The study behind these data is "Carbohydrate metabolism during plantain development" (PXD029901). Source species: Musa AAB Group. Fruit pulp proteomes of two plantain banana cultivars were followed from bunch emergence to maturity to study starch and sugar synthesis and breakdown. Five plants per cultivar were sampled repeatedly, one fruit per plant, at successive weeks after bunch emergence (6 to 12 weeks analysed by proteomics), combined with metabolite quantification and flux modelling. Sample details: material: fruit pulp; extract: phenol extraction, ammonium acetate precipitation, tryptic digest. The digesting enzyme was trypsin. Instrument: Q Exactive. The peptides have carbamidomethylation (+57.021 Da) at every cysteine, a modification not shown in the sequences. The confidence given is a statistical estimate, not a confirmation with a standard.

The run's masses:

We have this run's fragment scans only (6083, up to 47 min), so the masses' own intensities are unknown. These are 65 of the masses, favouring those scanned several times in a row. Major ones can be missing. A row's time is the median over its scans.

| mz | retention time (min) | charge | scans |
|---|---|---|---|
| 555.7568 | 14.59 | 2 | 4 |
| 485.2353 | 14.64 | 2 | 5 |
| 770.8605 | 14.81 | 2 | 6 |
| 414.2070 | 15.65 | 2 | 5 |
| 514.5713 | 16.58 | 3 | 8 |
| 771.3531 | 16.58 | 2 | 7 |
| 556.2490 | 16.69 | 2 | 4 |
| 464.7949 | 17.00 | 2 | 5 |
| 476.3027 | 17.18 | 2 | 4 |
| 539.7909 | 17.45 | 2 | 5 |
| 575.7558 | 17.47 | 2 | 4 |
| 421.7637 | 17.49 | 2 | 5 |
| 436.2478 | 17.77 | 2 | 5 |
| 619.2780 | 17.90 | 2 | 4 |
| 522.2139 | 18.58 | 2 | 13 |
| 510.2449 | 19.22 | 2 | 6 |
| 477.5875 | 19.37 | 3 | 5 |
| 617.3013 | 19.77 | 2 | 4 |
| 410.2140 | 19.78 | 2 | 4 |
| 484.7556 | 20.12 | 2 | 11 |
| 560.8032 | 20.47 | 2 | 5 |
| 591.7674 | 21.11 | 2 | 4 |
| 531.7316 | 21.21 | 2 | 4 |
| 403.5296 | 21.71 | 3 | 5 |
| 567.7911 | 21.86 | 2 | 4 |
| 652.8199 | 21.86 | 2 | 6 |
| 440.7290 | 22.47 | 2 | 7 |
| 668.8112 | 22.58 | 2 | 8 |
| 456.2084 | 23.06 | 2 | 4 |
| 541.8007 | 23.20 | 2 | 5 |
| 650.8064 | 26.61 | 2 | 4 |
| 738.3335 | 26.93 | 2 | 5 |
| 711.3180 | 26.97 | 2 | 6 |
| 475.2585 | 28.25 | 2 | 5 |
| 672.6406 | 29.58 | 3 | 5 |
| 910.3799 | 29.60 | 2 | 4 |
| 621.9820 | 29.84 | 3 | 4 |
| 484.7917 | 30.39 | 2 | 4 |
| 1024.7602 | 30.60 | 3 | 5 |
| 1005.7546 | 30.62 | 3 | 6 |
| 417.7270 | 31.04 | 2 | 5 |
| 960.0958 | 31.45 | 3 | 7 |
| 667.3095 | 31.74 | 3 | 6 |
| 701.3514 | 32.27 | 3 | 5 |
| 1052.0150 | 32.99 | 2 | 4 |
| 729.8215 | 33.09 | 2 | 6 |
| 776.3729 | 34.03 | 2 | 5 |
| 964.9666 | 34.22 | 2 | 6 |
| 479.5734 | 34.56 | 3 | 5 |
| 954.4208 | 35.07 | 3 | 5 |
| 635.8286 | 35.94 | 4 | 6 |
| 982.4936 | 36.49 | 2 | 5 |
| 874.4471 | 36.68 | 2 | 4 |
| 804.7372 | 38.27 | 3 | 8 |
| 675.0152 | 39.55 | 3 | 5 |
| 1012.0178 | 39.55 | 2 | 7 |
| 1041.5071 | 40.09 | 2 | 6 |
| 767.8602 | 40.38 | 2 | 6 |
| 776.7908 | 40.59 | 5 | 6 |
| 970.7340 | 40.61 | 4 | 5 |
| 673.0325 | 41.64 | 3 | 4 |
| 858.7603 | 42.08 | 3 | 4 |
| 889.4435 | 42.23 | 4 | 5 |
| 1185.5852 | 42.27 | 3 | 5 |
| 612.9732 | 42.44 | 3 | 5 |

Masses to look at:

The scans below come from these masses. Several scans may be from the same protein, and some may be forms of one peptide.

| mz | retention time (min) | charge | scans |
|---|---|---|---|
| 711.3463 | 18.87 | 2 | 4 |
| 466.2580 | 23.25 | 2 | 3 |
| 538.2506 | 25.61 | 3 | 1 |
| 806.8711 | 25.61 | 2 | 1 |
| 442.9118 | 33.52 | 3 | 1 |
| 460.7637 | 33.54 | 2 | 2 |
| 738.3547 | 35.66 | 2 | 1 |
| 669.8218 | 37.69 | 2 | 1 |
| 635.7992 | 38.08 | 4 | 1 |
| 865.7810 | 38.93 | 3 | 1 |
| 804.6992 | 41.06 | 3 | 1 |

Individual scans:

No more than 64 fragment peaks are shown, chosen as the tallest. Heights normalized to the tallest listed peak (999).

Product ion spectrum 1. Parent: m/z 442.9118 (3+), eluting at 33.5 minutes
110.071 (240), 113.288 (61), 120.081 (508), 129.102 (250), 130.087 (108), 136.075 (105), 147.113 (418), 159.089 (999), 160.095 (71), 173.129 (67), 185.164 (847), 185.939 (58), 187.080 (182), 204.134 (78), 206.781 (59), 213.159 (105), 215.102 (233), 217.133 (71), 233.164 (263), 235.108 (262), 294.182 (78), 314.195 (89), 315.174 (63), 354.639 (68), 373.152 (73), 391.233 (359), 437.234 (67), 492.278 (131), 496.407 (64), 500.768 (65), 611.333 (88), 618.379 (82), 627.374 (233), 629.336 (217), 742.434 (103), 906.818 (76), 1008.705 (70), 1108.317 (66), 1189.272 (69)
Peptide: IVDAWLHTPFK (prob. 0.99)
From: (wild Malaysian banana) hypothetical protein (GSMUA_241190.1, A0A804KMI9, Musa acuminata)
Peaks accounted for: 147.113 -> y1, 294.182 -> y2, 391.233 -> y3, 492.278 -> y4, 629.336 -> y5, 315.174 -> y5(2+), 742.434 -> y6, 213.159 -> b2, 129.102 -> y1-H2O, 130.087 -> y1-NH3, 611.333 -> y5-H2O, 185.164 -> a2, 437.234 -> parent-NH3(3+), 215.102 -> int(VD), 373.152 -> int(DAW), 110.071 -> imm(H), 120.081 -> imm(F), 159.089 -> imm(W), 160.095 -> imm(W) iso1

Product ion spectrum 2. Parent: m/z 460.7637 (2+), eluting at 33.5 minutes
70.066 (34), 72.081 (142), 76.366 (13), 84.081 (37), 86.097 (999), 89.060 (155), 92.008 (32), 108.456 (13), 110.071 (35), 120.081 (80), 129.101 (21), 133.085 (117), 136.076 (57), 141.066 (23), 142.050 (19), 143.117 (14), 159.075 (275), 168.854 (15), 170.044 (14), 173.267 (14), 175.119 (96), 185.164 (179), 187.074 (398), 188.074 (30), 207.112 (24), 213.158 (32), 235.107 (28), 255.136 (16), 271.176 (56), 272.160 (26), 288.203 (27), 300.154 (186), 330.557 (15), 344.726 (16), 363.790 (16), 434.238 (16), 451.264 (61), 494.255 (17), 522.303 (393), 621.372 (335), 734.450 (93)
Peptide: DALVAYLR (prob. 0.99)
From: (wild Malaysian banana) hypothetical protein (GSMUA_241190.1, A0A804KMI9, Musa acuminata)
Peaks accounted for: 175.119 -> y1, 288.203 -> y2, 451.264 -> y3, 522.303 -> y4, 621.372 -> y5, 734.450 -> y6, 187.074 -> b2, 300.154 -> b3, 271.176 -> y2-NH3, 434.238 -> y3-NH3, 159.075 -> a2, 272.160 -> a3, 185.164 -> int(LV-CO), 207.112 -> int(AY-CO), 213.158 -> int(LV), 235.107 -> int(AY), 72.081 -> imm(V), 86.097 -> imm(L/I), 136.076 -> imm(Y)

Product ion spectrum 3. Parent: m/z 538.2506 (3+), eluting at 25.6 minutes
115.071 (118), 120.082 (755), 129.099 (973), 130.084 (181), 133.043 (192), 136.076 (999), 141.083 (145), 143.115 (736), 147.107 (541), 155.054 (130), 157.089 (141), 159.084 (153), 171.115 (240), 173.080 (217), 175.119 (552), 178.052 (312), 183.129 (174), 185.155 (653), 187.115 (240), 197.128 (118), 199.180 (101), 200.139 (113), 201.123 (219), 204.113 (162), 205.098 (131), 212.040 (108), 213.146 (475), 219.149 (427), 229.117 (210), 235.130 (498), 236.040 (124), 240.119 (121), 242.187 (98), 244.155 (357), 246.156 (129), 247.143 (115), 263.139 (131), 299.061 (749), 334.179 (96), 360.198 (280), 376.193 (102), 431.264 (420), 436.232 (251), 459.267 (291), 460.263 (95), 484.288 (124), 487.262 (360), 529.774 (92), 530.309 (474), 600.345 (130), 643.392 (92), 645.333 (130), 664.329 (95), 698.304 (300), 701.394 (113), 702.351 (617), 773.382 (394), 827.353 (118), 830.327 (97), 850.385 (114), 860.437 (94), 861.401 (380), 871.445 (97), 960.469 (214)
Peptide: VYAATCSSAGDAVNAR (prob. 0.99)
From: (wild Malaysian banana) hypothetical protein (GSMUA_241190.1, A0A804KMI9, Musa acuminata)
Peaks accounted for: 175.119 -> y1, 246.156 -> y2, 360.198 -> y3, 459.267 -> y4, 530.309 -> y5, 645.333 -> y6, 702.351 -> y7, 773.382 -> y8, 263.139 -> b2, 334.179 -> b3, 115.071 -> y2-NH3(2+), 133.043 -> imm(C(cam)), 136.076 -> imm(Y)

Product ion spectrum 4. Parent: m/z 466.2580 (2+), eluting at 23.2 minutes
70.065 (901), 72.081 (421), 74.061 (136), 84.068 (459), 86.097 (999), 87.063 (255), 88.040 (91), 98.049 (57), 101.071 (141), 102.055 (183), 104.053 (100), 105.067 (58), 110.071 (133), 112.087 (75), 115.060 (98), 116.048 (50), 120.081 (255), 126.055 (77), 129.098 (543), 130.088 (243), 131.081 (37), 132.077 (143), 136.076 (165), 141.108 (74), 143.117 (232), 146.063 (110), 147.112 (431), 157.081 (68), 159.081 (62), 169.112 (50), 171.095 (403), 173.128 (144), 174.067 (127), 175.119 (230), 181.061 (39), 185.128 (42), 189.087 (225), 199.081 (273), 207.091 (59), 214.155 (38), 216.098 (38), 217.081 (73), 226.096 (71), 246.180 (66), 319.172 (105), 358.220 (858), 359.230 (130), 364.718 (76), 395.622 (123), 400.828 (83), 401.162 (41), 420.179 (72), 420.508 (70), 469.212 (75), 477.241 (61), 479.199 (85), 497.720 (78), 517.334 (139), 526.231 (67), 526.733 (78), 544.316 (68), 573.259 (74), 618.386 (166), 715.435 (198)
Peptide: ESPTSAIVK (prob. 0.99)
From: (wild Malaysian banana) hypothetical protein (GSMUA_241190.1, A0A804KMI9, Musa acuminata)
Peaks accounted for: 147.112 -> y1, 246.180 -> y2, 517.334 -> y5, 618.386 -> y6, 715.435 -> y7, 358.220 -> y7(2+), 217.081 -> b2, 130.088 -> y1-NH3, 102.055 -> a1, 189.087 -> a2, 185.128 -> int(AI), 70.065 -> imm(P), 72.081 -> imm(V), 74.061 -> imm(T), 86.097 -> imm(L/I)

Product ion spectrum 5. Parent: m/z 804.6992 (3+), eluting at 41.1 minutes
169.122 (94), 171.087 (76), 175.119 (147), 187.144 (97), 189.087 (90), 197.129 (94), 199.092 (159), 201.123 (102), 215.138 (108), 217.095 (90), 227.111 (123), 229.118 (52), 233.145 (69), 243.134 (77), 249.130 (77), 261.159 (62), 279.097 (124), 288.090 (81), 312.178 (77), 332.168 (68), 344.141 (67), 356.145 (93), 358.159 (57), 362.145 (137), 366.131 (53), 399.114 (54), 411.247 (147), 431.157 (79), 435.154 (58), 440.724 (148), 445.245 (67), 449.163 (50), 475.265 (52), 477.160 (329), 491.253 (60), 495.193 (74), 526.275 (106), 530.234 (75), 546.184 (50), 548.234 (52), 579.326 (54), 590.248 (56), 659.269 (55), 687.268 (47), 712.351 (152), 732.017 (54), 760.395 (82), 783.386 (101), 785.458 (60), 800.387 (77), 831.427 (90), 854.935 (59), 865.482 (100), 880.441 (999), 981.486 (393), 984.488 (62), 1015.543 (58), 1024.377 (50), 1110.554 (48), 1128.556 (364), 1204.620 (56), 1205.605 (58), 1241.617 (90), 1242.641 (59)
Peptide: ESYDLEDGDFLFTPAWDVHR (prob. 0.99)
From: (wild Malaysian banana) hypothetical protein (GSMUA_241190.1, A0A804KMI9, Musa acuminata)
Peaks accounted for: 175.119 -> y1, 312.178 -> y2, 411.247 -> y3, 526.275 -> y4, 712.351 -> y5, 783.386 -> y6, 880.441 -> y7, 440.724 -> y7(2+), 981.486 -> y8, 491.253 -> y8(2+), 1128.556 -> y9, 1024.377 -> b9, 1110.554 -> y9-H2O, 477.160 -> b4-H2O, 590.248 -> b5-H2O, 189.087 -> a2, 201.123 -> int(DL-CO), 215.138 -> int(LE-CO), 229.118 -> int(DL), 243.134 -> int(LE), 261.159 -> int(FL), 279.097 -> int(YD), 358.159 -> int(DLE), 366.131 -> int(SYD), 435.154 -> int(DGDF)

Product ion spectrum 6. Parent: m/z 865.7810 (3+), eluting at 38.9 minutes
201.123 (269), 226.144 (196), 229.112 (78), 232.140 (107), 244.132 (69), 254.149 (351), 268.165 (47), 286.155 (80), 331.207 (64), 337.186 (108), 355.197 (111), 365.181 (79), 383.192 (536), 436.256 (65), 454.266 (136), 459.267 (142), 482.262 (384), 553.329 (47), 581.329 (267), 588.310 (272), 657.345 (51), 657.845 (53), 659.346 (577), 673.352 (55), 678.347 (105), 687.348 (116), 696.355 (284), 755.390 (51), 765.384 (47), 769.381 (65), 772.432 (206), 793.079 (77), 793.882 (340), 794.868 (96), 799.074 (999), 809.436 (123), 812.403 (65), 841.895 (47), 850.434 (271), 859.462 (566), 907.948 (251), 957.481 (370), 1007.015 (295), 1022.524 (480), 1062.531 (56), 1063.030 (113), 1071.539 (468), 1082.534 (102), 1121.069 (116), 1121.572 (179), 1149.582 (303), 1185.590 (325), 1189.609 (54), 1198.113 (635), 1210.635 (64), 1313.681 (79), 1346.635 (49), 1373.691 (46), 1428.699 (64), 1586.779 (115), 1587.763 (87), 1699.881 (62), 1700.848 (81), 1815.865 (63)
Peptide: SLPGVEVVDLGTDKYYSIAEQVGR (prob. 0.99)
From: (wild Malaysian banana) hypothetical protein (GSMUA_241190.1, A0A804KMI9, Musa acuminata)
Peaks accounted for: 232.140 -> y2, 331.207 -> y3, 459.267 -> y4, 588.310 -> y5, 659.346 -> y6, 772.432 -> y7, 859.462 -> y8, 1022.524 -> y9, 1185.590 -> y10, 1313.681 -> y11, 657.345 -> y11(2+), 1428.699 -> y12, 765.384 -> y13(2+), 1586.779 -> y14, 850.434 -> y15(2+), 907.948 -> y16(2+), 957.481 -> y17(2+), 1007.015 -> y18(2+), 1071.539 -> y19(2+), 1121.069 -> y20(2+), 1149.582 -> y21(2+), 1198.113 -> y22(2+), 799.074 -> y22(3+), 201.123 -> b2, 355.197 -> b4, 454.266 -> b5, 1062.531 -> y19-H2O(2+), 1063.030 -> y19-NH3(2+), 337.186 -> b4-H2O, 436.256 -> b5-H2O, 254.149 -> int(PGV), 268.165 -> int(LPG), 383.192 -> int(PGVE), 482.262 -> int(PGVEV), 581.329 -> int(PGVEVV), 657.845 -> y11(2+) iso1, 1121.572 -> y20(2+) iso1

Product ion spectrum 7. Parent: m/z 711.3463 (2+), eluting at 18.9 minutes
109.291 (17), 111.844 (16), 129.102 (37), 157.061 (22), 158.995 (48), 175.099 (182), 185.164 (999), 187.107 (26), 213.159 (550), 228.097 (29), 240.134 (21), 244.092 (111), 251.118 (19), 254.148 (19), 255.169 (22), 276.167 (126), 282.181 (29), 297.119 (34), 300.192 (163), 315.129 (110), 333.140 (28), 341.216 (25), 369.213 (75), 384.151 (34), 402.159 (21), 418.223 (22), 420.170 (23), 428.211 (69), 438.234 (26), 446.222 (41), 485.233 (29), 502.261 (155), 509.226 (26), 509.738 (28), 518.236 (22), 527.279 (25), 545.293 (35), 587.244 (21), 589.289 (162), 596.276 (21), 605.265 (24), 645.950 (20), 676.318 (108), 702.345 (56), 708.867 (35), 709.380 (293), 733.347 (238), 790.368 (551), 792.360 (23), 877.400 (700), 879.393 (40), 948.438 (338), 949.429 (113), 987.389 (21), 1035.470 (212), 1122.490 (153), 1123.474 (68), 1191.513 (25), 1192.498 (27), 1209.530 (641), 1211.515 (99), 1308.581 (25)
Peptide: LVSSSASGGSSPETR (prob. 0.99)
From: (wild Malaysian banana) hypothetical protein (GSMUA_241190.1, A0A804KMI9, Musa acuminata)
Peaks accounted for: 276.167 -> y2, 502.261 -> y4, 589.289 -> y5, 676.318 -> y6, 733.347 -> y7, 790.368 -> y8, 877.400 -> y9, 948.438 -> y10, 1035.470 -> y11, 518.236 -> y11(2+), 1122.490 -> y12, 1209.530 -> y13, 605.265 -> y13(2+), 213.159 -> b2, 300.192 -> b3, 545.293 -> b6, 485.233 -> y4-NH3, 1191.513 -> y13-H2O, 1192.498 -> y13-NH3, 282.181 -> b3-H2O, 369.213 -> b4-H2O, 527.279 -> b6-H2O, 185.164 -> a2, 702.345 -> parent-H2O(2+), 187.107 -> int(VS), 333.140 -> int(SSSA)

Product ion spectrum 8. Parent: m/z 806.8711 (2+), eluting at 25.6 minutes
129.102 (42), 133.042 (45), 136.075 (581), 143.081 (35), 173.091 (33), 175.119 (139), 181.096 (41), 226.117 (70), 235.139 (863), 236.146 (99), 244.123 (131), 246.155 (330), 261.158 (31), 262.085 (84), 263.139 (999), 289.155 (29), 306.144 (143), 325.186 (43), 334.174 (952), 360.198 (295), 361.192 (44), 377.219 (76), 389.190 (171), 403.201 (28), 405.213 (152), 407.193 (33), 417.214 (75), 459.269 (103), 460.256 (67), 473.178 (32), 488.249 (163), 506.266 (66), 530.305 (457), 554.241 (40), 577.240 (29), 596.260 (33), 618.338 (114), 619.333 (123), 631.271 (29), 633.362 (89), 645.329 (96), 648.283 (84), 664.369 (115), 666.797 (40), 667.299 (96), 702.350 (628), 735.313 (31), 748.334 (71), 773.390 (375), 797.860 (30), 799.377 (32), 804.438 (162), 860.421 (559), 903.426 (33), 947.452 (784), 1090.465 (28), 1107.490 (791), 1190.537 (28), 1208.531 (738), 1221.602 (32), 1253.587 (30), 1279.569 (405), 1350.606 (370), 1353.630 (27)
The same neutral mass as scan 3, at another charge and at about the same time. Shared peaks include that scan's y1, y2, y3, y4, y5, y6, y7 and y8.
Peptide: VYAATCSSAGDAVNAR (prob. 0.99)
From: (wild Malaysian banana) hypothetical protein (GSMUA_241190.1, A0A804KMI9, Musa acuminata)
Peaks accounted for: 175.119 -> y1, 246.155 -> y2, 360.198 -> y3, 459.269 -> y4, 530.305 -> y5, 645.329 -> y6, 702.350 -> y7, 773.390 -> y8, 860.421 -> y9, 947.452 -> y10, 1107.490 -> y11, 554.241 -> y11(2+), 1208.531 -> y12, 1279.569 -> y13, 1350.606 -> y14, 263.139 -> b2, 334.174 -> b3, 405.213 -> b4, 506.266 -> b5, 1090.465 -> y11-NH3, 596.260 -> y12-NH3(2+), 666.797 -> y14-H2O(2+), 667.299 -> y14-NH3(2+), 748.334 -> y15-H2O(2+), 488.249 -> b5-H2O, 648.283 -> b6-H2O, 735.313 -> b7-H2O, 377.219 -> a4, 797.860 -> parent-H2O(2+), 143.081 -> int(AA), 173.091 -> int(AT), 262.085 -> int(TC), 306.144 -> int(YAA), 407.193 -> int(YAAT), 133.042 -> imm(C(cam)), 136.075 -> imm(Y)

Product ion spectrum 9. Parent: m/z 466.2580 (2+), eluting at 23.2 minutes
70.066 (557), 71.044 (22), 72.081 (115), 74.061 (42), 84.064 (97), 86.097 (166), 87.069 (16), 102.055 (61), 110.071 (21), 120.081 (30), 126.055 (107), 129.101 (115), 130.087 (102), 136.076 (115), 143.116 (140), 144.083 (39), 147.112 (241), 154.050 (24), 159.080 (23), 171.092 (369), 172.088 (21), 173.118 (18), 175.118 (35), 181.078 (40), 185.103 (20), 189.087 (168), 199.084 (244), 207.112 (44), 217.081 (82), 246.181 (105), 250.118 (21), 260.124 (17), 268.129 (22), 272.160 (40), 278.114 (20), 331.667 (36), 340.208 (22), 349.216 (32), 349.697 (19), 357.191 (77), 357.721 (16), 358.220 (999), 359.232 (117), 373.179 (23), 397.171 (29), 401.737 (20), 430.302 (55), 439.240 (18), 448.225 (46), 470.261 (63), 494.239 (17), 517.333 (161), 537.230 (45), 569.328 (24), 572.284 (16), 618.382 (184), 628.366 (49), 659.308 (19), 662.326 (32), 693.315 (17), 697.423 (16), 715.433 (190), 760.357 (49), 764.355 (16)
The same precursor as scan 4 and at about the same time. Shared peaks include that scan's b2, y1, y2, y5, y6, y7 and y7(2+).
Peptide: ESPTSAIVK (prob. 0.99)
From: (wild Malaysian banana) hypothetical protein (GSMUA_241190.1, A0A804KMI9, Musa acuminata)
Peaks accounted for: 147.112 -> y1, 246.181 -> y2, 430.302 -> y4, 517.333 -> y5, 618.382 -> y6, 715.433 -> y7, 358.220 -> y7(2+), 401.737 -> y8(2+), 217.081 -> b2, 129.101 -> y1-H2O, 130.087 -> y1-NH3, 697.423 -> y7-H2O, 349.216 -> y7-H2O(2+), 397.171 -> b4-H2O, 102.055 -> a1, 189.087 -> a2, 260.124 -> int(TSA), 272.160 -> int(SAI), 470.261 -> int(PTSAI), 569.328 -> int(PTSAIV), 70.066 -> imm(P), 72.081 -> imm(V), 74.061 -> imm(T), 86.097 -> imm(L/I)

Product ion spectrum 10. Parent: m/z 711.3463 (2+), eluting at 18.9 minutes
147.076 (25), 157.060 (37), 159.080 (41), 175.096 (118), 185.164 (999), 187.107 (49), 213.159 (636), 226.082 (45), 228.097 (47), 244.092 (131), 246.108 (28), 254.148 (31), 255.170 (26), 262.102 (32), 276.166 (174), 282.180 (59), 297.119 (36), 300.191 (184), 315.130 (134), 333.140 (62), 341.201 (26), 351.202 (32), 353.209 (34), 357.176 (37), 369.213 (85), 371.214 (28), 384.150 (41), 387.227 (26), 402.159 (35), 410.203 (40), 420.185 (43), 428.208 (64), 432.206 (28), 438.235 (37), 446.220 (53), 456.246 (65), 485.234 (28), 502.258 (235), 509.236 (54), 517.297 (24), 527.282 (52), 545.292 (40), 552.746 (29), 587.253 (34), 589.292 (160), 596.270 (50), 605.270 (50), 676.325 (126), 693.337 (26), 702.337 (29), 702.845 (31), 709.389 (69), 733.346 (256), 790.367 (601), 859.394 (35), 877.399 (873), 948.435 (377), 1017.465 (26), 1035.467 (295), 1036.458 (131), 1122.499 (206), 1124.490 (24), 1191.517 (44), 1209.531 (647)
Same precursor as scan 7 and at about the same time. The peaks in common include scan 7's y7, y8, y9, y10, y11, y12, y13 and y13(2+).
Peptide: LVSSSASGGSSPETR (prob. 0.99)
From: (wild Malaysian banana) hypothetical protein (GSMUA_241190.1, A0A804KMI9, Musa acuminata)
Peaks accounted for: 276.166 -> y2, 502.258 -> y4, 589.292 -> y5, 676.325 -> y6, 733.346 -> y7, 790.367 -> y8, 877.399 -> y9, 948.435 -> y10, 1035.467 -> y11, 1122.499 -> y12, 1209.531 -> y13, 605.270 -> y13(2+), 213.159 -> b2, 300.191 -> b3, 387.227 -> b4, 545.292 -> b6, 485.234 -> y4-NH3, 859.394 -> y9-H2O, 509.236 -> y11-H2O(2+), 552.746 -> y12-H2O(2+), 1191.517 -> y13-H2O, 596.270 -> y13-H2O(2+), 282.180 -> b3-H2O, 369.213 -> b4-H2O, 456.246 -> b5-H2O, 527.282 -> b6-H2O, 185.164 -> a2, 517.297 -> a6, 702.337 -> parent-H2O(2+), 187.107 -> int(VS), 228.097 -> int(SSA-H2O), 244.092 -> int(SSS-H2O), 246.108 -> int(SSA), 262.102 -> int(SSS), 333.140 -> int(SSSA), 702.845 -> parent-H2O(2+) iso1

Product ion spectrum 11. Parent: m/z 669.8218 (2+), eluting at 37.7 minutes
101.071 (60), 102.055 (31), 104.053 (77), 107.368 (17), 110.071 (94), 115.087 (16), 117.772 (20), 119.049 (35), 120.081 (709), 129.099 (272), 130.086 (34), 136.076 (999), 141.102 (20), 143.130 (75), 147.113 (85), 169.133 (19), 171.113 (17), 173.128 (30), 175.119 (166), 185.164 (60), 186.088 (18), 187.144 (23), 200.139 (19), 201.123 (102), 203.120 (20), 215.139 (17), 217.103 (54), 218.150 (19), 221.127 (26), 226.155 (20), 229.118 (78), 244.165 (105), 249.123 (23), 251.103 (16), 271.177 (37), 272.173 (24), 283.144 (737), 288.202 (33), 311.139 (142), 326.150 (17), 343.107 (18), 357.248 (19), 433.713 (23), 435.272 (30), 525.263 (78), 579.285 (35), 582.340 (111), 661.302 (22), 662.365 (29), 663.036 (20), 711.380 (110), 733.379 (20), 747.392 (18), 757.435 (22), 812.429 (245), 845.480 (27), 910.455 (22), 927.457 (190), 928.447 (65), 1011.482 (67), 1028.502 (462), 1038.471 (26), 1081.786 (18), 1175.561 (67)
Peptide: YFTDTEFFIR (prob. 0.99)
From: (wild Malaysian banana) hypothetical protein (GSMUA_241190.1, A0A804KMI9, Musa acuminata)
Peaks accounted for: 175.119 -> y1, 288.202 -> y2, 435.272 -> y3, 582.340 -> y4, 711.380 -> y5, 812.429 -> y6, 927.457 -> y7, 1028.502 -> y8, 1175.561 -> y9, 311.139 -> b2, 271.177 -> y2-NH3, 1011.482 -> y8-NH3, 579.285 -> y9-H2O(2+), 283.144 -> a2, 661.302 -> parent-NH3(2+), 221.127 -> int(FT-CO), 249.123 -> int(FT), 102.055 -> imm(E), 120.081 -> imm(F), 136.076 -> imm(Y)

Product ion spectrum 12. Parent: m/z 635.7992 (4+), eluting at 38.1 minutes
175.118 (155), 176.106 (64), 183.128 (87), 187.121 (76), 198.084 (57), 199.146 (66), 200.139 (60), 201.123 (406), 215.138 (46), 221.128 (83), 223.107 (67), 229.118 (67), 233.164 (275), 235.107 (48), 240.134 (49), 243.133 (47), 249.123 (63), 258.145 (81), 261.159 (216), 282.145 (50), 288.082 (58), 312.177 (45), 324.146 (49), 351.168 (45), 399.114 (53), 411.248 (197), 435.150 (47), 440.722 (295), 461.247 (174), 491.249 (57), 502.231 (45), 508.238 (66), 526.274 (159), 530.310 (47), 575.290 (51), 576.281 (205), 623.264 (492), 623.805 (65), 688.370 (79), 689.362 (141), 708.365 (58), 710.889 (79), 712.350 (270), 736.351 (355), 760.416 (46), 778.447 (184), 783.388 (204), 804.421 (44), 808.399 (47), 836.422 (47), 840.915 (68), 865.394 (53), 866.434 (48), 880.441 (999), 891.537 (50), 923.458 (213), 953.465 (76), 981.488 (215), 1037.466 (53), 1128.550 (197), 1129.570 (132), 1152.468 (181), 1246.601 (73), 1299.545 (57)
Against scan 5, this peptide measures about 128.09 Da heavier. Recurring here: scan 5's y4, y5, y6, y7, y7(2+), y8, y8(2+) and y9. Shifted by that mass: scan 5's b9 to 1152.468 (b10 here).
Peptide: KESYDLEDGDFLFTPAWDVHR (prob. 0.99)
From: (wild Malaysian banana) hypothetical protein (GSMUA_241190.1, A0A804KMI9, Musa acuminata)
Peaks accounted for: 175.118 -> y1, 312.177 -> y2, 411.248 -> y3, 526.274 -> y4, 712.350 -> y5, 783.388 -> y6, 880.441 -> y7, 440.722 -> y7(2+), 981.488 -> y8, 491.249 -> y8(2+), 1128.550 -> y9, 258.145 -> b2, 508.238 -> b4, 623.264 -> b5, 736.351 -> b6, 865.394 -> b7, 1152.468 -> b10, 1299.545 -> b11, 240.134 -> b2-H2O, 201.123 -> int(DL-CO), 215.138 -> int(LE-CO), 221.128 -> int(FT-CO), 229.118 -> int(DL), 233.164 -> int(FL-CO), 243.133 -> int(LE), 249.123 -> int(FT), 261.159 -> int(FL), 288.082 -> int(DGD), 435.150 -> int(DGDF)

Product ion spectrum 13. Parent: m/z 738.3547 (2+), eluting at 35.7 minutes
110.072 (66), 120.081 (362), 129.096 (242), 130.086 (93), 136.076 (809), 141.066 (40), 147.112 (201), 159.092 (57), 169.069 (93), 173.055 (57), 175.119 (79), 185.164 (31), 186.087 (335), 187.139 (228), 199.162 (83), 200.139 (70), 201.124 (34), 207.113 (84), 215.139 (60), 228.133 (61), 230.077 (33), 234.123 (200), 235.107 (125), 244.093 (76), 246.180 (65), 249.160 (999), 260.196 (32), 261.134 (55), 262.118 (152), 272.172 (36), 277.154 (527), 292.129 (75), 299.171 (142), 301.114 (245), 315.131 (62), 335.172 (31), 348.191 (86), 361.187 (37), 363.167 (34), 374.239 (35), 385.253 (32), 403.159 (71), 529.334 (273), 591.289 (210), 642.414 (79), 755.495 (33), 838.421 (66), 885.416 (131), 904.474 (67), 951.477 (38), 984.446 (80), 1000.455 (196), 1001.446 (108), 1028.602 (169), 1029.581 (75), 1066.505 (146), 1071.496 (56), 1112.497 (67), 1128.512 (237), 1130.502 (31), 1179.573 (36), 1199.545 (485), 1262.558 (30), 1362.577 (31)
Peptide: IYAGADFFGCNLK (prob. 0.99)
From: (wild Malaysian banana) hypothetical protein (GSMUA_241190.1, A0A804KMI9, Musa acuminata)
Peaks accounted for: 147.112 -> y1, 260.196 -> y2, 374.239 -> y3, 591.289 -> y5, 1000.455 -> y8, 1071.496 -> y9, 1128.512 -> y10, 1199.545 -> y11, 277.154 -> b2, 348.191 -> b3, 885.416 -> b8, 130.086 -> y1-NH3, 249.160 -> a2, 200.139 -> int(NL-CO), 207.113 -> int(YA-CO), 228.133 -> int(NL), 235.107 -> int(YA), 244.093 -> int(GAD), 292.129 -> int(YAG), 315.131 -> int(AGAD), 363.167 -> int(YAGA), 120.081 -> imm(F), 136.076 -> imm(Y)

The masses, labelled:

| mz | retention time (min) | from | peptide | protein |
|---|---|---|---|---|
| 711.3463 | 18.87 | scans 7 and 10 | LVSSSASGGSSPETR | (wild Malaysian banana) hypothetical protein (A0A804KMI9) |
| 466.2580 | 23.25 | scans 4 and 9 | ESPTSAIVK | (wild Malaysian banana) hypothetical protein (A0A804KMI9) |
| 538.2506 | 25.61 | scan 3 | VYAATCSSAGDAVNAR | (wild Malaysian banana) hypothetical protein (A0A804KMI9) |
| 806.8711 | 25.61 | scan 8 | VYAATCSSAGDAVNAR | (wild Malaysian banana) hypothetical protein (A0A804KMI9) |
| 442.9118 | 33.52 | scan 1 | IVDAWLHTPFK | (wild Malaysian banana) hypothetical protein (A0A804KMI9) |
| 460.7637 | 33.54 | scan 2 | DALVAYLR | (wild Malaysian banana) hypothetical protein (A0A804KMI9) |
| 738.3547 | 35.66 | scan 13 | IYAGADFFGCNLK | (wild Malaysian banana) hypothetical protein (A0A804KMI9) |
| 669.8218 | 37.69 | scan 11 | YFTDTEFFIR | (wild Malaysian banana) hypothetical protein (A0A804KMI9) |
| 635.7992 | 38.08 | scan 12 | KESYDLEDGDFLFTPAWDVHR | (wild Malaysian banana) hypothetical protein (A0A804KMI9) |
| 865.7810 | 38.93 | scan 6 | SLPGVEVVDLGTDKYYSIAEQVGR | (wild Malaysian banana) hypothetical protein (A0A804KMI9) |
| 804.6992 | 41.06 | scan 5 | ESYDLEDGDFLFTPAWDVHR | (wild Malaysian banana) hypothetical protein (A0A804KMI9) |

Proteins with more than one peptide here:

- Scans 1, 2, 3, 4, 5, 6, 7, 8, 9, 10, 11, 12 and 13: 10 peptides of (wild Malaysian banana) hypothetical protein (GSMUA_241190.1, A0A804KMI9, Musa acuminata). These scans cover residues 29-88, 109-124, 147-157, 223-231, 264-284 and 287-296 of its 325 residues.